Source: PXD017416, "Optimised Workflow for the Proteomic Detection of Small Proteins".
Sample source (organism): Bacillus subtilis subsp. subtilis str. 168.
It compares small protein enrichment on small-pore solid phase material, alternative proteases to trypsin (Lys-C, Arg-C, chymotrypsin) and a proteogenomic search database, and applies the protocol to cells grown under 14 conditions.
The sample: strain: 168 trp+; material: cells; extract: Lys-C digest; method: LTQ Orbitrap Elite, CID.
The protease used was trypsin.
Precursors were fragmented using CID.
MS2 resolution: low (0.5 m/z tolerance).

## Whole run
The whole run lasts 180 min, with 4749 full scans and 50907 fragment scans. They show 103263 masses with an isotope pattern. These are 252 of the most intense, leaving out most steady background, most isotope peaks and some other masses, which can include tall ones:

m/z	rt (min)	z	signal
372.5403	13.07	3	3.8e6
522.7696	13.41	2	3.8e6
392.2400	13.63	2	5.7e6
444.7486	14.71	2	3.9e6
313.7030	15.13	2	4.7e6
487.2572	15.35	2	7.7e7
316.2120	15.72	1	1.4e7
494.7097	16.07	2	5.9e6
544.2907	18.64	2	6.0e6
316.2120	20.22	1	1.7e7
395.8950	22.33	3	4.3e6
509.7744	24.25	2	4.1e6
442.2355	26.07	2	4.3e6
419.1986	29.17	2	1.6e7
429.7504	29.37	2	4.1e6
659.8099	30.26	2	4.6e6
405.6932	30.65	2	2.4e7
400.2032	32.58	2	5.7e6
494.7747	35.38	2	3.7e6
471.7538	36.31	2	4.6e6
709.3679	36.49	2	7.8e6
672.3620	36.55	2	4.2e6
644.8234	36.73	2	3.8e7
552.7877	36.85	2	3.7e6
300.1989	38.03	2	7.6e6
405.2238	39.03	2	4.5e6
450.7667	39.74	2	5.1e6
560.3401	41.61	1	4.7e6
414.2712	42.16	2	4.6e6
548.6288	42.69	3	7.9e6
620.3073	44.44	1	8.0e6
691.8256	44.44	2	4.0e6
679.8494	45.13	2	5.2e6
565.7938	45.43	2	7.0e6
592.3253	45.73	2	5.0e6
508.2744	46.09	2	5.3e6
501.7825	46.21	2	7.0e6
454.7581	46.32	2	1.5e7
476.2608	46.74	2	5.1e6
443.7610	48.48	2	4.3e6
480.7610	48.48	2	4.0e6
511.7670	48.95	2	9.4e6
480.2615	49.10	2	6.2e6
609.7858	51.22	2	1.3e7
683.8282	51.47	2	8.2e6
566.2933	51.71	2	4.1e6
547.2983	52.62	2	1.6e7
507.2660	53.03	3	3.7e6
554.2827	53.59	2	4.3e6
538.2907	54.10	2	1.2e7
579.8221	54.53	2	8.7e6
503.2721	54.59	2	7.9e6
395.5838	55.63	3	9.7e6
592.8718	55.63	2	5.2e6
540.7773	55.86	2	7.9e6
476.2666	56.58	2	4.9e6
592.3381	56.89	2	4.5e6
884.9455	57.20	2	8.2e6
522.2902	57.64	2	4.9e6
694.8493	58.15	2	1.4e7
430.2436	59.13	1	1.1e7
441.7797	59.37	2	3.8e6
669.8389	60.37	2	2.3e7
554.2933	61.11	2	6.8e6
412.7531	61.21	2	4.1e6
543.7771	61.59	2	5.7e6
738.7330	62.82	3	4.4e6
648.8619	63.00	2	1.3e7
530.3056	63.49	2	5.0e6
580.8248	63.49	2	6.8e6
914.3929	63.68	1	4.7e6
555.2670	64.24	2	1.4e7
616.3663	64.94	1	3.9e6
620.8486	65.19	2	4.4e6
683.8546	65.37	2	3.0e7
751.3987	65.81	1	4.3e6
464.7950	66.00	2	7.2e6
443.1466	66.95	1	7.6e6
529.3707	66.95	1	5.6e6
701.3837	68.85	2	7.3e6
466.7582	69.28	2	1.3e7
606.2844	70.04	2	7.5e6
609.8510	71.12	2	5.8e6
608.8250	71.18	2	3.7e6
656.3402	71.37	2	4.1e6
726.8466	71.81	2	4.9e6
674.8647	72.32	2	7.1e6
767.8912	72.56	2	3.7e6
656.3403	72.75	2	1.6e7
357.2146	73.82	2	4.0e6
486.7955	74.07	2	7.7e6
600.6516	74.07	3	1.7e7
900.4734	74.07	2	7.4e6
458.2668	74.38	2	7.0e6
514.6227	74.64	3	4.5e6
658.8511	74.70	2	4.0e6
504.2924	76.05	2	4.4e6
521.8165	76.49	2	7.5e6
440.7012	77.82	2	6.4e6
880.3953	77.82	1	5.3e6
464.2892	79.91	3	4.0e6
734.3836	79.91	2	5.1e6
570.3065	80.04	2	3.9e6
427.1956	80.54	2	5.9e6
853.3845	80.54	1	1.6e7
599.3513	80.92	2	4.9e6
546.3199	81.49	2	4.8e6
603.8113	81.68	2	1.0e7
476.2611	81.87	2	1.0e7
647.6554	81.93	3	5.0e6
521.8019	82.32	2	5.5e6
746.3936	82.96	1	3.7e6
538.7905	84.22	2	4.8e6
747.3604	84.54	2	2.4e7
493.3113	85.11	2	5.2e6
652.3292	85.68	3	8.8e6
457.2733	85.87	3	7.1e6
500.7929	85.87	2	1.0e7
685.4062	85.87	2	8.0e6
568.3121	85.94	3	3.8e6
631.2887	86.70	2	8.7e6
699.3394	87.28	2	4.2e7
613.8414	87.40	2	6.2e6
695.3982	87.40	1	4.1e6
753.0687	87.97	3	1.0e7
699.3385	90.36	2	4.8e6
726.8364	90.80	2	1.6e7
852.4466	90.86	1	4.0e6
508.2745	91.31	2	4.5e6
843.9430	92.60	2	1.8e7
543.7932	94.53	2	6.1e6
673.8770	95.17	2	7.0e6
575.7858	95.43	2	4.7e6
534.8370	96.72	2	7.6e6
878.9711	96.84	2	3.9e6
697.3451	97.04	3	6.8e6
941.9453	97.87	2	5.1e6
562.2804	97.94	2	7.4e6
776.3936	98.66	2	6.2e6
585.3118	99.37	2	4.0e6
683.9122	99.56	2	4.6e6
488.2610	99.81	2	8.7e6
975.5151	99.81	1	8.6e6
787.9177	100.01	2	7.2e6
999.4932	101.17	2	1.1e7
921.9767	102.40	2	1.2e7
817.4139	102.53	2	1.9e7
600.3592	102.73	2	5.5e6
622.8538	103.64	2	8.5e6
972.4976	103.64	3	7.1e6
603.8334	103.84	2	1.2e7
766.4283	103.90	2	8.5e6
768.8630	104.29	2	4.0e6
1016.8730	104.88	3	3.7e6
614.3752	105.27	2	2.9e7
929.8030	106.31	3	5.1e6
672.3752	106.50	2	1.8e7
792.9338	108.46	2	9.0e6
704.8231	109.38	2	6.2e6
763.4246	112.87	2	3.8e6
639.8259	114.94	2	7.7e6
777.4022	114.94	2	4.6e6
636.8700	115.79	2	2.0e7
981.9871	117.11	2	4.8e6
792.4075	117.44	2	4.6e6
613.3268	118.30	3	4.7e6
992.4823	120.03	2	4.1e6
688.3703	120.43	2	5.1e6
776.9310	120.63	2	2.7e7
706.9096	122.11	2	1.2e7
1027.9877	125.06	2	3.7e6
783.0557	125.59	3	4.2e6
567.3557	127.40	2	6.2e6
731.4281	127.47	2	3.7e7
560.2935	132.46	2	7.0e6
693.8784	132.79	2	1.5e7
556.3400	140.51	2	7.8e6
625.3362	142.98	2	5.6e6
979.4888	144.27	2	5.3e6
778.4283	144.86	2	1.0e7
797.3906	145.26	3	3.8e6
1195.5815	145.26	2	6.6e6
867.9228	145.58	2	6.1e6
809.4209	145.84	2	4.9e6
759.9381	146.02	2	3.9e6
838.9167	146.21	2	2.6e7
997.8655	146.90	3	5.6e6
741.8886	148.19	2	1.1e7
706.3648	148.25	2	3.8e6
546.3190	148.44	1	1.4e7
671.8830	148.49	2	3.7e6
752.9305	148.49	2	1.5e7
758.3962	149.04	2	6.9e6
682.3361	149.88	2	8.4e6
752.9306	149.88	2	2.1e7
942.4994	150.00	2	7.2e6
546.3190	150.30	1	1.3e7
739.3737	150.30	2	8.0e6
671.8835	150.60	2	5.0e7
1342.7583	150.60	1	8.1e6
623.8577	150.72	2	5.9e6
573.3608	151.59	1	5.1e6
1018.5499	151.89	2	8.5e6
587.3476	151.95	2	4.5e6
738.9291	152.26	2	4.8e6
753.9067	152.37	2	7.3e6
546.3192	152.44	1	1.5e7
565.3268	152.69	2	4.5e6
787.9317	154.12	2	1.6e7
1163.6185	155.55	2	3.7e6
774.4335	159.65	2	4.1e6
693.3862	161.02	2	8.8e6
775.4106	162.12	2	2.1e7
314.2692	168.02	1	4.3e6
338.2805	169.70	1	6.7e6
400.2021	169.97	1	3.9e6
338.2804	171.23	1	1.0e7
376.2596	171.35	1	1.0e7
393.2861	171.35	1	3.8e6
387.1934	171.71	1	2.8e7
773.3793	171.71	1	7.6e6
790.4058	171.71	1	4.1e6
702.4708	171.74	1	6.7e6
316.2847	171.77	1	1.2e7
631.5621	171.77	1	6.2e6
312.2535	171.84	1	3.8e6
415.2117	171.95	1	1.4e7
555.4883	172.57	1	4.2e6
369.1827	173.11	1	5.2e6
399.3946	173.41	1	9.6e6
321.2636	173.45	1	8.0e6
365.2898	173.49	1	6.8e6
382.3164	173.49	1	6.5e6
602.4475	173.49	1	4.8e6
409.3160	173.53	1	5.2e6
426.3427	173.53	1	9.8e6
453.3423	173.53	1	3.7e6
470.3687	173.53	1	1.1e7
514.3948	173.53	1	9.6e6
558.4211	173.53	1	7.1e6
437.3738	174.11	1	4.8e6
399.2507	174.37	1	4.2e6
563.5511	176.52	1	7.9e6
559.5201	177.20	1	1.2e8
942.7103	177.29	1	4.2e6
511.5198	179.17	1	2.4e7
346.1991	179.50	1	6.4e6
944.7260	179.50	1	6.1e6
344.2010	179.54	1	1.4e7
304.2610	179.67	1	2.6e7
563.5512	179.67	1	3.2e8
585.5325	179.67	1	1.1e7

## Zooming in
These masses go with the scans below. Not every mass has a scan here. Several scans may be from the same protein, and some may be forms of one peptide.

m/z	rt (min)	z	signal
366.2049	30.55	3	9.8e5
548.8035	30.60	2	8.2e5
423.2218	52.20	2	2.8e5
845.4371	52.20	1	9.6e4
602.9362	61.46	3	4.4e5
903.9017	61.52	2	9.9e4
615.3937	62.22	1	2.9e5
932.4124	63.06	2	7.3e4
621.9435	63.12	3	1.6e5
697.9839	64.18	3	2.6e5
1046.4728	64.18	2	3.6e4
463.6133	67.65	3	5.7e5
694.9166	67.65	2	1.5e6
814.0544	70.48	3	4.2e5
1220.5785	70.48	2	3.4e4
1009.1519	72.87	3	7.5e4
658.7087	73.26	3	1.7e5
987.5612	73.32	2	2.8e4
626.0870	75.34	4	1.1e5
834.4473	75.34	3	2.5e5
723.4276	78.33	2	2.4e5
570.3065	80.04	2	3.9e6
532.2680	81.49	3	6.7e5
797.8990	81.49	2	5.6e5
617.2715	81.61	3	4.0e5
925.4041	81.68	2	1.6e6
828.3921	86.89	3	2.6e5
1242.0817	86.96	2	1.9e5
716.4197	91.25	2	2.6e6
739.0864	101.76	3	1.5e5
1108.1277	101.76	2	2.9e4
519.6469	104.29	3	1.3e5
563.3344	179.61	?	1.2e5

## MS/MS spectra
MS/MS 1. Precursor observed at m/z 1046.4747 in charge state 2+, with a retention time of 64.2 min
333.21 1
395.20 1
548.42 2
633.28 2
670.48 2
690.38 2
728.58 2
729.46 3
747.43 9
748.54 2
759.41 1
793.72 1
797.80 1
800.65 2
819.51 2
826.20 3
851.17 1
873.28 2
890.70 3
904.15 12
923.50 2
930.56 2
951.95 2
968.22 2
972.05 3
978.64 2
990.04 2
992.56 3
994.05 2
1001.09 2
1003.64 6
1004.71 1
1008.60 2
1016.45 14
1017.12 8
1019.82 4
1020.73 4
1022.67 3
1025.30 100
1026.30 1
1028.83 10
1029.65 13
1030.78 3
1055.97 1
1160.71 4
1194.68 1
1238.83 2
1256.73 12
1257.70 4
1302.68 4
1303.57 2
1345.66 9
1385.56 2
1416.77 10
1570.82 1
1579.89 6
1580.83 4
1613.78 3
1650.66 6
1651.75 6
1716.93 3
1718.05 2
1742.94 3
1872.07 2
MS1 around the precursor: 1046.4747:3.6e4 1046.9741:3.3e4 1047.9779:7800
Leading candidate: (carb)-NKGVAYC(cam)PHC(cam)DGPLFEGK, probability 70% or NK(carb)GVAYC(cam)PHC(cam)DGPLFEGK, probability 15%
Protein: NADH dehydrogenase (ahpF, P42974)
Labelled peaks (best match):
747.43	y7+
1022.67	y9+
1256.73	y11+
1416.77	y12+
1579.89	y13+
1650.66	y14+
826.20	y14++
904.15	y16++
1345.66	b11+
729.46	y7-H2O+
1385.56	b12-NH3+
1742.94	b15-NH3+
1872.07	b16-NH3+
748.54	y7+ M+1
1257.70	y11+ M+1
1580.83	y13+ M+1
1651.75	y14+ M+1

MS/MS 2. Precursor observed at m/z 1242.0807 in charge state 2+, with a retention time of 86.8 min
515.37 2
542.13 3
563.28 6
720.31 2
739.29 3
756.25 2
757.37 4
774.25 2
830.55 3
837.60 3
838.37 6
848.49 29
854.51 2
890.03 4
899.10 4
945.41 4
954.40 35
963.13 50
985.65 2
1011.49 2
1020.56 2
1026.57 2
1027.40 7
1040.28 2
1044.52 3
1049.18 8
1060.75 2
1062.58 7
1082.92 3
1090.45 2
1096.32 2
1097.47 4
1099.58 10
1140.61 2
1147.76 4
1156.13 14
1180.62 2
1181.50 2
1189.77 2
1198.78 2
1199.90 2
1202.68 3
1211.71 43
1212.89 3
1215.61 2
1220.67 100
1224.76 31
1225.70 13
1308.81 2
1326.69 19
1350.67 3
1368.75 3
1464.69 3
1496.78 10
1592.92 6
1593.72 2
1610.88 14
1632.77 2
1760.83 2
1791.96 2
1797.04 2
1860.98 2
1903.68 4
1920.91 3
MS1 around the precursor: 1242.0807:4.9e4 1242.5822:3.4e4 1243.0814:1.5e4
Leading candidate: (carb)-EITGDQSVNGITYVDRETGEEK, probability 85%
Protein: NADH dehydrogenase (ahpF, P42974)
Labelled peaks:
563.28	y5+
848.49	y7+
1062.58	y9+
1326.69	y11+
1496.78	y13+
1610.88	y14+
1797.04	y16+
899.10	y16++
963.13	y17++
1020.56	y18++
1049.18	y19++
1099.58	y20++
1156.13	y21++
1791.96	b16+
1920.91	b17+
830.55	y7-H2O+
945.41	y8-H2O+
1592.92	y14-H2O+
890.03	y16-H2O++
757.37	b7-NH3+
1026.57	b10-H2O+
1027.40	b10-NH3+
1140.61	b11-NH3+

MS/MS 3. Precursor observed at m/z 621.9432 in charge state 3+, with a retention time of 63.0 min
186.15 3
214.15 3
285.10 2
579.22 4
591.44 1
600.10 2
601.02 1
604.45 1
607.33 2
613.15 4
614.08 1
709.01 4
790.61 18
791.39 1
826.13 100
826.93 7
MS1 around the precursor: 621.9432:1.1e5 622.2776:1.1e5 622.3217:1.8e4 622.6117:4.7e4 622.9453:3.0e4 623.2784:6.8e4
Leading candidate: (cam)-GVAYC(cam)PHC(cam)DGPLFEGK, probability 35%
Protein: NADH dehydrogenase (ahpF, P42974), if the peptide is right
Labelled peaks:
709.01	y12++
790.61	y13++
826.13	y14++
214.15	b2+

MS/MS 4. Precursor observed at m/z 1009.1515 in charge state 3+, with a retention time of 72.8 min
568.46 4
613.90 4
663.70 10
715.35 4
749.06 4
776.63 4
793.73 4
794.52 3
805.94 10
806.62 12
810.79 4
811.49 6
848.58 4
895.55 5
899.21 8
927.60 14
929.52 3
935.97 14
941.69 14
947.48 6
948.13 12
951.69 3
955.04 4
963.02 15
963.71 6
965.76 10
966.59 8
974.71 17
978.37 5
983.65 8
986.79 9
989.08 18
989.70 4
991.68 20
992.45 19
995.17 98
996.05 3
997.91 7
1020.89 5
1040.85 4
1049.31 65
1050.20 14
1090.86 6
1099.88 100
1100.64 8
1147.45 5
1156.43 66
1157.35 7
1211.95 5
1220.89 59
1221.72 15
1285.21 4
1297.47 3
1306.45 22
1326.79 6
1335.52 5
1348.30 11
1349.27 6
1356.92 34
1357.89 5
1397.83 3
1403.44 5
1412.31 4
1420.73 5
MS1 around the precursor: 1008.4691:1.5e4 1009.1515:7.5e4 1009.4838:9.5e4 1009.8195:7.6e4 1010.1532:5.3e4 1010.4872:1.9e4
Against scan 2, this peptide measures about 542.29 Da heavier. Shared peaks include scan 2's y7+, y11+, y17++, y19++, y20++ and y21++.
Leading candidate: NAQTK(carb)EITGDQSVNGITYVDRETGEEK, probability 75% or (carb)-NAQTKEITGDQSVNGITYVDRETGEEK, probability 15%
Protein: NADH dehydrogenase (ahpF, P42974)
Labelled peaks (best match):
848.58	y7+
1326.79	y11+
663.70	y11++
749.06	y13++
805.94	y14++
963.02	y17++
1049.31	y19++
1099.88	y20++
1156.43	y21++
1220.89	y22++
1306.45	y23++
1356.92	y24++
1420.73	y25++
715.35	b6+
929.52	b8+
811.49	b7-NH3+

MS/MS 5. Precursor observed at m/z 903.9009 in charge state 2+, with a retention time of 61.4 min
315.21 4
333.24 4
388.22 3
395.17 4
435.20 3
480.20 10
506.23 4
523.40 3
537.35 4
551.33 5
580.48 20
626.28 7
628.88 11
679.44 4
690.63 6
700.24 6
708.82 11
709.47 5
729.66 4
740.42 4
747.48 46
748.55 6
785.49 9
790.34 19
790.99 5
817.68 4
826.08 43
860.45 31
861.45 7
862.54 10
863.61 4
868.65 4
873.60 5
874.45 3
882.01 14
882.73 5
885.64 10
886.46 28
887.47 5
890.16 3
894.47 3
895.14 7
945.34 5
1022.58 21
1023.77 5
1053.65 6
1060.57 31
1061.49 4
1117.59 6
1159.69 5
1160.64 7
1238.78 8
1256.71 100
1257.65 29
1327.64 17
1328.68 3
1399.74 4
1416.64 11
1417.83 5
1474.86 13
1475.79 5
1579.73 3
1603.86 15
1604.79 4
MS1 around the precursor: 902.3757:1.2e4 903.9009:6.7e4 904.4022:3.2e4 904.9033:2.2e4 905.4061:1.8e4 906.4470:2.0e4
Leading candidate: GVAYC(cam)PHC(cam)DGPLFEGK, probability 99%
Protein: NADH dehydrogenase (ahpF, P42974)
Labelled peaks:
333.24	y3+
480.20	y4+
690.63	y6+
747.48	y7+
862.54	y8+
1022.58	y9+
1159.69	y10+
580.48	y10++
1256.71	y11+
628.88	y11++
1416.64	y12+
708.82	y12++
1579.73	y13+
790.34	y13++
826.08	y14++
551.33	b5+
785.49	b7+
945.34	b8+
1060.57	b9+
1117.59	b10+
1327.64	b12+
1474.86	b13+
1603.86	b14+
315.21	y3-H2O+
1399.74	y12-NH3+
523.40	a5+
895.14	precursor-H2O++
748.55	y7+ M+1
863.61	y8+ M+1
1023.77	y9+ M+1
1061.49	b9+ M+1
1257.65	y11+ M+1
1328.68	b12+ M+1
1417.83	y12+ M+1
1475.79	b13+ M+1
1604.79	b14+ M+1

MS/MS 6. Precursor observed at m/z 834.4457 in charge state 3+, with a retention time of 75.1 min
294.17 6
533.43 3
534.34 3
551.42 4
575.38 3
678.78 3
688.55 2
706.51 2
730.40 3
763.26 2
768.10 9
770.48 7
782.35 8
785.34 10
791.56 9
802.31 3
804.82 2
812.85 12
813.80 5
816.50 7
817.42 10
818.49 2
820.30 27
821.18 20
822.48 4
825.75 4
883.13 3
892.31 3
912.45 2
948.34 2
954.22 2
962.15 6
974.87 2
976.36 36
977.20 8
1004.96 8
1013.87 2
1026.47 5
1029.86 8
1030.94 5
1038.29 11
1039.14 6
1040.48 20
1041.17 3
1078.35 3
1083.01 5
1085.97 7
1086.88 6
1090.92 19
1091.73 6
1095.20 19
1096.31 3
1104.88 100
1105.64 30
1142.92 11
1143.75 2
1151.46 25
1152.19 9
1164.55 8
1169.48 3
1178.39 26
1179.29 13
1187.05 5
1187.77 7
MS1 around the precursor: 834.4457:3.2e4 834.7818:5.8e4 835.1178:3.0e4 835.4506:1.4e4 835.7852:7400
Leading candidate: TVILSTGARWRNVNVPGEQEFK, probability 98%
Protein: NADH dehydrogenase (ahpF, P42974)
Labelled peaks:
294.17	y2+
551.42	y4+
1038.29	y18++
1151.46	y20++
768.10	y20+++
785.34	b14++
883.13	b16++
976.36	b18++
1040.48	b19++
1104.88	b20++
1178.39	b21++
817.42	y7-NH3+
818.49	y7-NH3+ M+1

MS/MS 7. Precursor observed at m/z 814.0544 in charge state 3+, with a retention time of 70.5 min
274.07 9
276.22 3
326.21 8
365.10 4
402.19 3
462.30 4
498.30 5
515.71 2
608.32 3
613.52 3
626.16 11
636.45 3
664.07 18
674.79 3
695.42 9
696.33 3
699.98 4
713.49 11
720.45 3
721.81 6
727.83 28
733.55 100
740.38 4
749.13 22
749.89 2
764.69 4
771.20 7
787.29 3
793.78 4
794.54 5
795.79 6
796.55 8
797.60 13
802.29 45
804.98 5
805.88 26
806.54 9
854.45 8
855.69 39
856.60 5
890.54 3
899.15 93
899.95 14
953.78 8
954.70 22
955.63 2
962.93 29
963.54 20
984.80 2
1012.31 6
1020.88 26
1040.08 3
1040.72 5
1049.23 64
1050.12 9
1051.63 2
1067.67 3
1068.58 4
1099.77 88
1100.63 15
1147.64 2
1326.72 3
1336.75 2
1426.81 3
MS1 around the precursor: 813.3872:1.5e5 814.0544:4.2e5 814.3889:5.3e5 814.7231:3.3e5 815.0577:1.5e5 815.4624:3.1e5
Against scan 2, the neutral mass is about 43.01 Da lighter. The peaks in common include that scan's y11+, y16++, y17++, y18++, y19++ and y20++.
Leading candidate: EITGDQSVNGITYVDRETGEEK, probability 99%
Protein: NADH dehydrogenase (ahpF, P42974)
Labelled peaks:
276.22	y2+
462.30	y4+
963.54	y8+
613.52	y10++
1326.72	y11+
664.07	y11++
720.45	y12++
749.13	y13++
805.88	y14++
855.69	y15++
899.15	y16++
962.93	y17++
1020.88	y18++
1049.23	y19++
1099.77	y20++
733.55	y20+++
608.32	b12++
326.21	b3-H2O+
498.30	b5-H2O+
626.16	b6-H2O+
713.49	b7-H2O+

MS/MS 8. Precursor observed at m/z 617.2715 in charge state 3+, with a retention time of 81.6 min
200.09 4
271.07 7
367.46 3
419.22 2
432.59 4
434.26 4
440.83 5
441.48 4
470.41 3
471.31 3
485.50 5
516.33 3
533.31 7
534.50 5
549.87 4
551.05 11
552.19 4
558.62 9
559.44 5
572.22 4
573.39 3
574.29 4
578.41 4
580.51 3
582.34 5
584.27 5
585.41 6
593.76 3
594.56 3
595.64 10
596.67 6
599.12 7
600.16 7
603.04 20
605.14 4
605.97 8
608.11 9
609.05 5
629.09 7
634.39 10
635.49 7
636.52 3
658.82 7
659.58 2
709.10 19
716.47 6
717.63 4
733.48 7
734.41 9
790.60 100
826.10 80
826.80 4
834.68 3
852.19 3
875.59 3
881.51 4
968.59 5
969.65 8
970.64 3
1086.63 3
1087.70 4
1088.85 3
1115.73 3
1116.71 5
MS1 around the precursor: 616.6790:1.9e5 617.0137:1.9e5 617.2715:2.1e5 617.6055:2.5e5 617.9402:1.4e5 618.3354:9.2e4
Compared with scan 5, the neutral mass is about 43.01 Da heavier. Shared peaks include scan 5's y12++, y13++ and y14++.
Leading candidate: (carb)-GVAYC(cam)PHC(cam)DGPLFEGK, probability 85%
Protein: NADH dehydrogenase (ahpF, P42974)
Labelled peaks:
709.10	y12++
790.60	y13++
826.10	y14++
551.05	y14+++
875.59	y15++
200.09	b2+
271.07	b3+
434.26	b4+

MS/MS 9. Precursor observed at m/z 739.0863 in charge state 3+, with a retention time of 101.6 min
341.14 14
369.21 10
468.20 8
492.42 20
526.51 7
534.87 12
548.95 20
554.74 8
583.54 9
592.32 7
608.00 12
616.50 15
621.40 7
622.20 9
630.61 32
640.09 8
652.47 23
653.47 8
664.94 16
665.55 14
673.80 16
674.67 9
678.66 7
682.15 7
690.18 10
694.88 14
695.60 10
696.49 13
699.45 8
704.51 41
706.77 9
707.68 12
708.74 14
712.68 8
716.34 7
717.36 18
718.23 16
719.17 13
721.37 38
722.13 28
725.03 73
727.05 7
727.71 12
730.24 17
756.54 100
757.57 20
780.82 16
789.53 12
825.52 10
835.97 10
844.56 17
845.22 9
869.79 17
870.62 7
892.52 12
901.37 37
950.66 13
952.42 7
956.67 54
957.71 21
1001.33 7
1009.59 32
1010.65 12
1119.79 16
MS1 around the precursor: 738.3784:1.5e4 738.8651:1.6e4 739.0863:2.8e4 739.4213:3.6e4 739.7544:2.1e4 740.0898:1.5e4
Leading candidate: ADEVLQK(carb)RLYSLPNVTVVK, probability 85%
Protein: NADH dehydrogenase (ahpF, P42974)
Labelled peaks:
756.54	y7+
869.79	y8+
956.67	y9+
1119.79	y10+
694.88	y12++
780.82	y13++
844.56	y14++
901.37	y15++
950.66	y16++
492.42	b8++
548.95	b9++
630.61	b10++
621.40	b10-H2O++
757.57	y7+ M+1
870.62	y8+ M+1
957.71	y9+ M+1

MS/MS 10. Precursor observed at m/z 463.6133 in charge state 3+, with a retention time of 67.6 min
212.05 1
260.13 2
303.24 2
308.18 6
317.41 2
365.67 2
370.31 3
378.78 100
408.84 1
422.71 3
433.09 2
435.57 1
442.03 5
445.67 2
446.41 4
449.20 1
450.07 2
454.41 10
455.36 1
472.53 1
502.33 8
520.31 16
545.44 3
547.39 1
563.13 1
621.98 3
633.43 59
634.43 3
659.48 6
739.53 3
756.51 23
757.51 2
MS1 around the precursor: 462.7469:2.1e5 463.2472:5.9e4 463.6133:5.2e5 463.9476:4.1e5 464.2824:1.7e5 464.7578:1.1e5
Leading candidate: RLYSLPNVTVVK, probability 99%
Protein: NADH dehydrogenase (ahpF, P42974)
Labelled peaks:
446.41	y4+
545.44	y5+
659.48	y6+
756.51	y7+
378.78	y7++
520.31	b4+
633.43	b5+
422.71	b7++
621.98	b11++
739.53	y7-NH3+
502.33	b4-H2O+
634.43	b5+ M+1
757.51	y7+ M+1

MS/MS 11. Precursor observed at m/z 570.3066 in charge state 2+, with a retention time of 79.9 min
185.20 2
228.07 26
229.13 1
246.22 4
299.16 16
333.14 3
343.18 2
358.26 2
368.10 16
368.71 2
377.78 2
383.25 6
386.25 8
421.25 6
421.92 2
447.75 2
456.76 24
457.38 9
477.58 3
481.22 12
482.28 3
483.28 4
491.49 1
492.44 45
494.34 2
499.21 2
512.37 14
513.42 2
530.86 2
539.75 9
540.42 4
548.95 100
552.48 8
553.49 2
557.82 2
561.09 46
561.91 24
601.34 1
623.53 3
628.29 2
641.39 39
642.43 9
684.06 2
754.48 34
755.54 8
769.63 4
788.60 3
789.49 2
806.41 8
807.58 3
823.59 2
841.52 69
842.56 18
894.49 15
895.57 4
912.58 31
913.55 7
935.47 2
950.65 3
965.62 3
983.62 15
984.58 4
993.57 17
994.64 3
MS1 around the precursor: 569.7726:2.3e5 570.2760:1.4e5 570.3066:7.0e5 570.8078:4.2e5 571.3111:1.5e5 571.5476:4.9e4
Leading candidate: (carb)-LAASLEEHVK, probability 90%
Protein: NADH dehydrogenase (ahpF, P42974)
Labelled peaks:
246.22	y2+
383.25	y3+
512.37	y4+
641.39	y5+
754.48	y6+
841.52	y7+
421.25	y7++
912.58	y8+
456.76	y8++
983.62	y9+
492.44	y9++
228.07	b2+
299.16	b3+
386.25	b4+
499.21	b5+
628.29	b6+
894.49	b8+
993.57	b9+
494.34	y4-H2O+
823.59	y7-H2O+
368.10	b4-H2O+
561.09	precursor-H2O++
513.42	y4+ M+1
642.43	y5+ M+1
755.54	y6+ M+1
842.56	y7+ M+1
913.55	y8+ M+1
984.58	y9+ M+1
994.64	b9+ M+1

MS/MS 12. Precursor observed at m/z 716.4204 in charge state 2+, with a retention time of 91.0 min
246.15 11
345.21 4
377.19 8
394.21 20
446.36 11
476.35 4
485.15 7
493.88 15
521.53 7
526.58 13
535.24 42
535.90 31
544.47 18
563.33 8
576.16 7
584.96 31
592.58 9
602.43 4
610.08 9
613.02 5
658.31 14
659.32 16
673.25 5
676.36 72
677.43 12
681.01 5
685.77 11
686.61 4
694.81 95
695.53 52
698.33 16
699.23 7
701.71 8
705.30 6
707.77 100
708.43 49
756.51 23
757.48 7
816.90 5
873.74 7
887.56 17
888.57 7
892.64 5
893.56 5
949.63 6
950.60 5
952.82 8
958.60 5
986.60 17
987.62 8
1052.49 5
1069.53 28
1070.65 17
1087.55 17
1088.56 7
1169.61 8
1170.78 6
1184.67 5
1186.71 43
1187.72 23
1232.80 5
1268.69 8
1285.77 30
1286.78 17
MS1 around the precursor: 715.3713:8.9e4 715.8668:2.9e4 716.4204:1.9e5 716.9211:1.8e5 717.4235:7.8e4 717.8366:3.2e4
Against scan 10, this peptide measures about 43.01 Da heavier. The peaks in common include that scan's y4+ and y7+. Shifted by that mass: scan 10's b4+ to 563.33, b5+ to 676.36.
Leading candidate: (carb)-RLYSLPNVTVVK, probability 70%
Protein: NADH dehydrogenase (ahpF, P42974), if the peptide is right
Labelled peaks:
246.15	y2+
345.21	y3+
446.36	y4+
756.51	y7+
1232.80	y11+
476.35	b3+
563.33	b4+
676.36	b5+
887.56	b7+
986.60	b8+
493.88	b8++
1087.55	b9+
544.47	b9++
1186.71	b10+
1285.77	b11+
658.31	b5-H2O+
1069.53	b9-H2O+
1169.61	b10-NH3+
1268.69	b11-NH3+
958.60	a8+
535.24	a4+ or b9-H2O++
659.32	b5-NH3+ or y6+
707.77	precursor-H2O++
677.43	b5+ M+1
757.48	y7+ M+1
888.57	b7+ M+1
987.62	b8+ M+1
1088.56	b9+ M+1
1170.78	b10-NH3+ M+1
1187.72	b10+ M+1
1286.78	b11+ M+1

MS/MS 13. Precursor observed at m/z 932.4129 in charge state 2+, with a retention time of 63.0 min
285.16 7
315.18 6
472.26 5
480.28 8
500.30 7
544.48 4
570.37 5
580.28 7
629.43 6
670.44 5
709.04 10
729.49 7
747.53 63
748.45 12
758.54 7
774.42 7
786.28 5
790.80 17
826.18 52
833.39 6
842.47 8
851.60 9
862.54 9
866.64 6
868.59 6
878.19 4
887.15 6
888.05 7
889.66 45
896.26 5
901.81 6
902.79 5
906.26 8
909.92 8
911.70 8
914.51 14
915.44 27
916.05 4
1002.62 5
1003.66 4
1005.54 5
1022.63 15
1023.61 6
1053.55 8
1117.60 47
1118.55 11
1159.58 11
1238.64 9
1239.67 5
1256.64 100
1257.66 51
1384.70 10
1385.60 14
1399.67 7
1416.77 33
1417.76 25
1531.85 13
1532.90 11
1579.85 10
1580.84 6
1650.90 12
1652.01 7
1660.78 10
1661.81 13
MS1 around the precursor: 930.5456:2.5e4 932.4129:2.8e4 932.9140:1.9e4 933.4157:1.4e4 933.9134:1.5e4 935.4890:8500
Against scan 5, the neutral mass is about 57.02 Da heavier. Shared peaks include that scan's y9+, y10+, y11+, y12+, y12++, y13+, y13++ and y14++. Shifted by that mass: scan 5's b7+ to 842.47, b8+ to 1002.62, b9+ to 1117.60, b12+ to 1384.70, b13+ to 1531.85.
Leading candidate: (cam)-GVAYC(cam)PHC(cam)DGPLFEGK, probability 70%
Protein: NADH dehydrogenase (ahpF, P42974), if the peptide is right
Labelled peaks:
480.28	y4+
747.53	y7+
862.54	y8+
1022.63	y9+
1159.58	y10+
1256.64	y11+
1416.77	y12+
709.04	y12++
1579.85	y13+
790.80	y13++
1650.90	y14+
826.18	y14++
285.16	b3+
842.47	b7+
1002.62	b8+
1117.60	b9+
1384.70	b12+
1531.85	b13+
1660.78	b14+
729.49	y7-H2O+
1005.54	y9-NH3+
1238.64	y11-H2O+
1399.67	y12-NH3+
866.64	y15-H2O++
748.45	y7+ M+1
1023.61	y9+ M+1
1118.55	b9+ M+1
1257.66	y11+ M+1
1417.76	y12+ M+1
1532.90	b13+ M+1
1580.84	y13+ M+1
1652.01	y14+ M+1
1661.81	b14+ M+1

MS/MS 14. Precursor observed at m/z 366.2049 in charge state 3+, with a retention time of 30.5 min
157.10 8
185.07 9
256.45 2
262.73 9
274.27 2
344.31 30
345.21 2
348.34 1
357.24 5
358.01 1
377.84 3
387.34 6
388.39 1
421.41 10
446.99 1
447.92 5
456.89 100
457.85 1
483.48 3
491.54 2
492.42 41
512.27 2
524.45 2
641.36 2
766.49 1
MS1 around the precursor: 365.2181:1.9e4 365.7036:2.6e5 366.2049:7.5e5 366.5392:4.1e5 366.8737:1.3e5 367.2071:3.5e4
Compared with scan 11, the neutral mass is about 43.01 Da lighter. Recurring here: scan 11's y4+, y5+, y7++, y8++ and y9++. Shifted by that mass: scan 11's b2+ to 185.07.
Leading candidate: LAASLEEHVK, probability 99%
Protein: NADH dehydrogenase (ahpF, P42974)
Labelled peaks:
512.27	y4+
641.36	y5+
377.84	y6++
421.41	y7++
456.89	y8++
492.42	y9++
185.07	b2+
447.92	y8-H2O++
483.48	y9-H2O++
157.10	a2+

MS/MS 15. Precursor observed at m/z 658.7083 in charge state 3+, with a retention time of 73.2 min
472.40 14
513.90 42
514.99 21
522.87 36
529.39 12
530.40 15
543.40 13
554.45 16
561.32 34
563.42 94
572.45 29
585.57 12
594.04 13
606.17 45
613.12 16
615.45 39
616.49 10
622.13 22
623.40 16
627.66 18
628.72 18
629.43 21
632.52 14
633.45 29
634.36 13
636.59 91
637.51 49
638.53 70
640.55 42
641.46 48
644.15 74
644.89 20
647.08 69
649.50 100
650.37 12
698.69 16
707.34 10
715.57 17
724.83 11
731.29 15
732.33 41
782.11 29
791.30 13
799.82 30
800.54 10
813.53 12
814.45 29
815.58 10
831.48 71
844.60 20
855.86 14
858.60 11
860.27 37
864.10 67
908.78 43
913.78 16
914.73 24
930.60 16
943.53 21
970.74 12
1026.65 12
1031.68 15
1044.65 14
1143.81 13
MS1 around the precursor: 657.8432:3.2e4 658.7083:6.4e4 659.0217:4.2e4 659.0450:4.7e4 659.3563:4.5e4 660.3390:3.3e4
Against scan 10, the neutral mass is about 585.29 Da heavier. The peaks in common include that scan's b5+ and b11++. Moved by the same mass: that scan's y4+ to 1031.68 (y9+ here).
Leading candidate: RLYSLPNVTVVK(carb)NAQTK, probability 90%
Protein: NADH dehydrogenase (ahpF, P42974)
Labelled peaks:
561.32	y5+
732.33	y6+
831.48	y7+
930.60	y8+
1031.68	y9+
633.45	b5+
943.53	b8+
472.40	b8++
1044.65	b9+
522.87	b9++
1143.81	b10+
572.45	b10++
622.13	b11++
707.34	b12++
799.82	b14++
864.10	b15++
914.73	b16++
814.45	y7-NH3+
634.36	b5+ M+1
815.58	y7-NH3+ M+1

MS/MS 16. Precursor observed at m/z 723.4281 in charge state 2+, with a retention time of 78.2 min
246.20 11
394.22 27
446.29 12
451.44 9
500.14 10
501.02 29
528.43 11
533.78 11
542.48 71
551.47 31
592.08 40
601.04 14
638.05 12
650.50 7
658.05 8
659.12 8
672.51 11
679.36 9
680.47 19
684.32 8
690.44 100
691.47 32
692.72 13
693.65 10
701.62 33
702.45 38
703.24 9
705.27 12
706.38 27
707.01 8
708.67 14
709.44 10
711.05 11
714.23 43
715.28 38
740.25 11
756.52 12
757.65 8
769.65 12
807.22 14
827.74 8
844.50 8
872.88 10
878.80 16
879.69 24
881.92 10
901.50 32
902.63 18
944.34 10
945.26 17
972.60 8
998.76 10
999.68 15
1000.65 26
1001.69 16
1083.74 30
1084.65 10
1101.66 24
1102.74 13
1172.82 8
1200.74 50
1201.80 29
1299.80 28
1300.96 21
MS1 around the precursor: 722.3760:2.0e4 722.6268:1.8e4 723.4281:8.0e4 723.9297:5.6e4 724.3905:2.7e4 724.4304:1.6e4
Leading candidate: (cam)-RLYSLPNVTVVK, probability 30%
Protein: NADH dehydrogenase (ahpF, P42974), if the peptide is right
Labelled peaks:
246.20	y2+
446.29	y4+
756.52	y7+
690.44	b5+
901.50	b7+
451.44	b7++
1000.65	b8+
501.02	b8++
1101.66	b9+
1200.74	b10+
601.04	b10++
1299.80	b11+
650.50	b11++
528.43	y5-NH3+
672.51	b5-H2O+
972.60	a8+
551.47	b9++ or y10-H2O++
714.23	precursor-H2O++
691.47	b5+ M+1
902.63	b7+ M+1
1001.69	b8+ M+1
1102.74	b9+ M+1
1201.80	b10+ M+1
1300.96	b11+ M+1

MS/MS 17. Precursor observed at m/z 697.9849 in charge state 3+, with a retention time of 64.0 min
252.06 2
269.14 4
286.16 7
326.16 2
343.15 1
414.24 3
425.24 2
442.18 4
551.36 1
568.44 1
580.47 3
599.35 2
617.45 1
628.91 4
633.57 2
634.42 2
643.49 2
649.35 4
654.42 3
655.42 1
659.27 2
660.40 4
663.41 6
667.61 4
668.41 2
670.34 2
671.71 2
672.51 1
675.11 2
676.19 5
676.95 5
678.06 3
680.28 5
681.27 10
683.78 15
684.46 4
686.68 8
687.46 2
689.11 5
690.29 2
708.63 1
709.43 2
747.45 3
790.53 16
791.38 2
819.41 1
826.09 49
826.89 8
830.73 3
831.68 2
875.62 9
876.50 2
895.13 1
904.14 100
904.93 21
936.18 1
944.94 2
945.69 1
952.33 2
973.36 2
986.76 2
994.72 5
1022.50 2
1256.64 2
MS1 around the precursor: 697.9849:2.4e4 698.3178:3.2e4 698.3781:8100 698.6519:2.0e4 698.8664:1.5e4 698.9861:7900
Leading candidate: (carb)-NKGVAYC(cam)PHC(cam)DGPLFEGK, probability 45% or NK(carb)GVAYC(cam)PHC(cam)DGPLFEGK, probability 40%
Protein: NADH dehydrogenase (ahpF, P42974)
Labelled peaks (best match):
747.45	y7+
580.47	y10++
1256.64	y11+
628.91	y11++
790.53	y13++
826.09	y14++
875.62	y15++
904.14	y16++
286.16	b2+
442.18	b4+
676.19	b6+
973.36	b17++
269.14	b2-NH3+
326.16	b3-NH3+
425.24	b4-NH3+
659.27	b6-NH3+

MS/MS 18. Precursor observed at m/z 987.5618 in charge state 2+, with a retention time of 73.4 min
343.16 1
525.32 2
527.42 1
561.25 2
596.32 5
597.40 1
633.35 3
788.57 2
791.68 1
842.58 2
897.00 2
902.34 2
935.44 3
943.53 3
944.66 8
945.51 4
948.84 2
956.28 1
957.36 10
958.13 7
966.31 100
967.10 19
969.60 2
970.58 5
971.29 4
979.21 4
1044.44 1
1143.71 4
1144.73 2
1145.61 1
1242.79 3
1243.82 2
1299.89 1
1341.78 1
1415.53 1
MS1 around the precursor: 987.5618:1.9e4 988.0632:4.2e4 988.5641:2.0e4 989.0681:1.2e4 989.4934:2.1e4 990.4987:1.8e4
Leading candidate: RLYSLPNVTVVK(carb)NAQTK, probability 20% or RLYSLPNVTVVKNAQTK(carb), probability 15%
Protein: NADH dehydrogenase (ahpF, P42974), if the peptide is right
Labelled peaks (best match):
561.25	y5+
633.35	b5+
943.53	b8+
1143.71	b10+
1242.79	b11+
1144.73	b10+ M+1
1243.82	b11+ M+1

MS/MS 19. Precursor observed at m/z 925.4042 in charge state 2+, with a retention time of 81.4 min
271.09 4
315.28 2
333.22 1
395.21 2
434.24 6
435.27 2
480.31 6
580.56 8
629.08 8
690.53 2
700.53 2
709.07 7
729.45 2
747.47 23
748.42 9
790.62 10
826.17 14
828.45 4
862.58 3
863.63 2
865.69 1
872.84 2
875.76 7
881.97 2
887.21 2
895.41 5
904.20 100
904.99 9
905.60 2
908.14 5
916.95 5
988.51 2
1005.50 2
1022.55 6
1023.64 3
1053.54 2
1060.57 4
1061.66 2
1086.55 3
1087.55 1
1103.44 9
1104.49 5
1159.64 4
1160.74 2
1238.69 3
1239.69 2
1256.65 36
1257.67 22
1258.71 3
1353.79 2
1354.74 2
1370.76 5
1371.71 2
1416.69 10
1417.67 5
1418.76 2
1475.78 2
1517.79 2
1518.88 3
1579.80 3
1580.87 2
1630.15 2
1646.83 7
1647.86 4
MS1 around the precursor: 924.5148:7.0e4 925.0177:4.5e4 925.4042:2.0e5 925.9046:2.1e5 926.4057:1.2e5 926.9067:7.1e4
Same neutral mass as scan 8, in a different charge state and at about the same time. Shared peaks include that scan's b3+, b4+, y12++, y13++ and y14++.
Leading candidate: (carb)-GVAYC(cam)PHC(cam)DGPLFEGK, probability 85%
Protein: NADH dehydrogenase (ahpF, P42974)
Labelled peaks:
333.22	y3+
480.31	y4+
690.53	y6+
747.47	y7+
862.58	y8+
1022.55	y9+
1159.64	y10+
1256.65	y11+
1416.69	y12+
709.07	y12++
1579.80	y13+
790.62	y13++
826.17	y14++
271.09	b3+
434.24	b4+
828.45	b7+
988.51	b8+
1103.44	b9+
1370.76	b12+
1517.79	b13+
1646.83	b14+
315.28	y3-H2O+
1238.69	y11-H2O+
435.27	b4+ M+1
748.42	y7+ M+1
1023.64	y9+ M+1
1104.49	b9+ M+1
1160.74	y10+ M+1
1257.67	y11+ M+1
1371.71	b12+ M+1
1417.67	y12+ M+1
1580.87	y13+ M+1
1647.86	b14+ M+1

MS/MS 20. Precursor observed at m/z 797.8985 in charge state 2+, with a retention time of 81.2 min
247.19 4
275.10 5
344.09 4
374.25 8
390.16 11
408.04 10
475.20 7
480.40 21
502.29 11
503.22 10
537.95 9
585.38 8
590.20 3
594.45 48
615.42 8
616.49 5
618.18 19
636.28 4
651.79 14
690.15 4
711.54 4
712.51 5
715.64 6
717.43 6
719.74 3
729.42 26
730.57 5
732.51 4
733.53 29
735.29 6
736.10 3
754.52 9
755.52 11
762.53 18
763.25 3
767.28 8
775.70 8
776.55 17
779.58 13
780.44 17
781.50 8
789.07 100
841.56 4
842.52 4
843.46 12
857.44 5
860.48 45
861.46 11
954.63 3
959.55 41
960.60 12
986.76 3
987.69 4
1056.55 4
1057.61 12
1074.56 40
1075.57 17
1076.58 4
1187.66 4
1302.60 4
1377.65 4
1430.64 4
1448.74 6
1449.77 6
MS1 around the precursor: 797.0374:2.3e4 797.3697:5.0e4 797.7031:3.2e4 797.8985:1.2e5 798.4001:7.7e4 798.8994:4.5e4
Leading candidate: EYDIDVMNLQRAK, probability 99%
Protein: NADH dehydrogenase (ahpF, P42974)
Labelled peaks:
374.25	y3+
502.29	y4+
615.42	y5+
729.42	y6+
860.48	y7+
959.55	y8+
480.40	y8++
1074.56	y9+
537.95	y9++
1187.66	y10+
594.45	y10++
1302.60	y11+
651.79	y11++
733.53	y12++
408.04	b3+
636.28	b5+
735.29	b6+
1377.65	b11+
712.51	y6-NH3+
843.46	y7-NH3+
1056.55	y9-H2O+
1057.61	y9-NH3+
585.38	y10-H2O++
275.10	b2-H2O+
390.16	b3-H2O+
618.18	b5-H2O+
717.43	b6-H2O+
1430.64	b12-H2O+
789.07	precursor-H2O++
730.57	y6+ M+1
736.10	b6+ M+1
861.46	y7+ M+1
960.60	y8+ M+1
1075.57	y9+ M+1

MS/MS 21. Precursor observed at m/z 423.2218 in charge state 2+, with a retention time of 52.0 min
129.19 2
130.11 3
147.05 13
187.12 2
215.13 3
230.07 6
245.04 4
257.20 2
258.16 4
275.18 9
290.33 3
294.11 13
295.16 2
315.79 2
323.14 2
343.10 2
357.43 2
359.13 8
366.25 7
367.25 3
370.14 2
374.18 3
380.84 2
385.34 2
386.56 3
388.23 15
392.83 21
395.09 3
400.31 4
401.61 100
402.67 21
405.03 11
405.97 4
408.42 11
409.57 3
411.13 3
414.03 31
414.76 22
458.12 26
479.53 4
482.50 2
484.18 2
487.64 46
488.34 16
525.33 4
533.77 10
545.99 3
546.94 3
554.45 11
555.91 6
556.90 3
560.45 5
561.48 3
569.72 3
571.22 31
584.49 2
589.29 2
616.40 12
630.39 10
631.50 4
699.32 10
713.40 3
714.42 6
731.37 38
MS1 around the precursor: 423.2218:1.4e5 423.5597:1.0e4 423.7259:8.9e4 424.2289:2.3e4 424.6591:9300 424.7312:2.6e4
Leading candidate: (carb)-ADEVLQK, probability 85%
Protein: NADH dehydrogenase (ahpF, P42974)
Labelled peaks:
147.05	y1+
275.18	y2+
388.23	y3+
616.40	y5+
731.37	y6+
230.07	b2+
359.13	b3+
458.12	b4+
571.22	b5+
699.32	b6+
130.11	y1-NH3+
257.20	y2-H2O+
258.16	y2-NH3+
713.40	y6-H2O+
714.42	y6-NH3+
414.03	precursor-H2O++

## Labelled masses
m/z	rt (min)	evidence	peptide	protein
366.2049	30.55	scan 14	LAASLEEHVK	ahpF
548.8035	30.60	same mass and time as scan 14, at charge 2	LAASLEEHVK	ahpF
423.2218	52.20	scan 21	(carb)-ADEVLQK	ahpF
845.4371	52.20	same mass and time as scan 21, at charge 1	(carb)-ADEVLQK	ahpF
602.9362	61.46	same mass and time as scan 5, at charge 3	GVAYC(cam)PHC(cam)DGPLFEGK	ahpF
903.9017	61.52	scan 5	GVAYC(cam)PHC(cam)DGPLFEGK	ahpF
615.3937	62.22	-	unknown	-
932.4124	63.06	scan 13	(cam)-GVAYC(cam)PHC(cam)DGPLFEGK (uncertain)	ahpF, if the peptide is right
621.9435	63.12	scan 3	(cam)-GVAYC(cam)PHC(cam)DGPLFEGK (only a guess)	ahpF, if the peptide is right
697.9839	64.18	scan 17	(carb)-NKGVAYC(cam)PHC(cam)DGPLFEGK (site uncertain)	ahpF
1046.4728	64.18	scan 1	(carb)-NKGVAYC(cam)PHC(cam)DGPLFEGK (site uncertain)	ahpF
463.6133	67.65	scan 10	RLYSLPNVTVVK	ahpF
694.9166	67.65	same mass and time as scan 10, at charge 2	RLYSLPNVTVVK	ahpF
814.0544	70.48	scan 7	EITGDQSVNGITYVDRETGEEK	ahpF
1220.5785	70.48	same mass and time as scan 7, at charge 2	EITGDQSVNGITYVDRETGEEK	ahpF
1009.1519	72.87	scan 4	NAQTK(carb)EITGDQSVNGITYVDRETGEEK (site uncertain)	ahpF
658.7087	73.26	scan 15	RLYSLPNVTVVK(carb)NAQTK	ahpF
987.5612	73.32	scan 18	RLYSLPNVTVVK(carb)NAQTK (only a guess)	ahpF, if the peptide is right
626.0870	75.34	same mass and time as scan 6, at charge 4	TVILSTGARWRNVNVPGEQEFK	ahpF
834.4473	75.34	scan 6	TVILSTGARWRNVNVPGEQEFK	ahpF
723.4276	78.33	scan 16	(cam)-RLYSLPNVTVVK (only a guess)	ahpF, if the peptide is right
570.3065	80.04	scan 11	(carb)-LAASLEEHVK	ahpF
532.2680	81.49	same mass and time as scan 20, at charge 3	EYDIDVMNLQRAK	ahpF
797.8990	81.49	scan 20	EYDIDVMNLQRAK	ahpF
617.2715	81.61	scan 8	(carb)-GVAYC(cam)PHC(cam)DGPLFEGK	ahpF
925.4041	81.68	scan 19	(carb)-GVAYC(cam)PHC(cam)DGPLFEGK	ahpF
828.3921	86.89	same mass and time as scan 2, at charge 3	(carb)-EITGDQSVNGITYVDRETGEEK	ahpF
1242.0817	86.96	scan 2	(carb)-EITGDQSVNGITYVDRETGEEK	ahpF
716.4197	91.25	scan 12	(carb)-RLYSLPNVTVVK (uncertain)	ahpF, if the peptide is right
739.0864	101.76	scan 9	ADEVLQK(carb)RLYSLPNVTVVK	ahpF
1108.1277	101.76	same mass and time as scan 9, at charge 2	ADEVLQK(carb)RLYSLPNVTVVK	ahpF
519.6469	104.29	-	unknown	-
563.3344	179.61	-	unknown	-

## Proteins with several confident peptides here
- Scans 1, 2, 4, 5, 6, 7, 8, 9, 10, 11, 14, 15, 17, 19, 20 and 21: 11 peptides of NADH dehydrogenase (ahpF, P42974). These scans cover residues 265-287, 309-348 and 384-429 of its 509 residues. Scans 3, 12, 13, 16 and 18 may belong here too.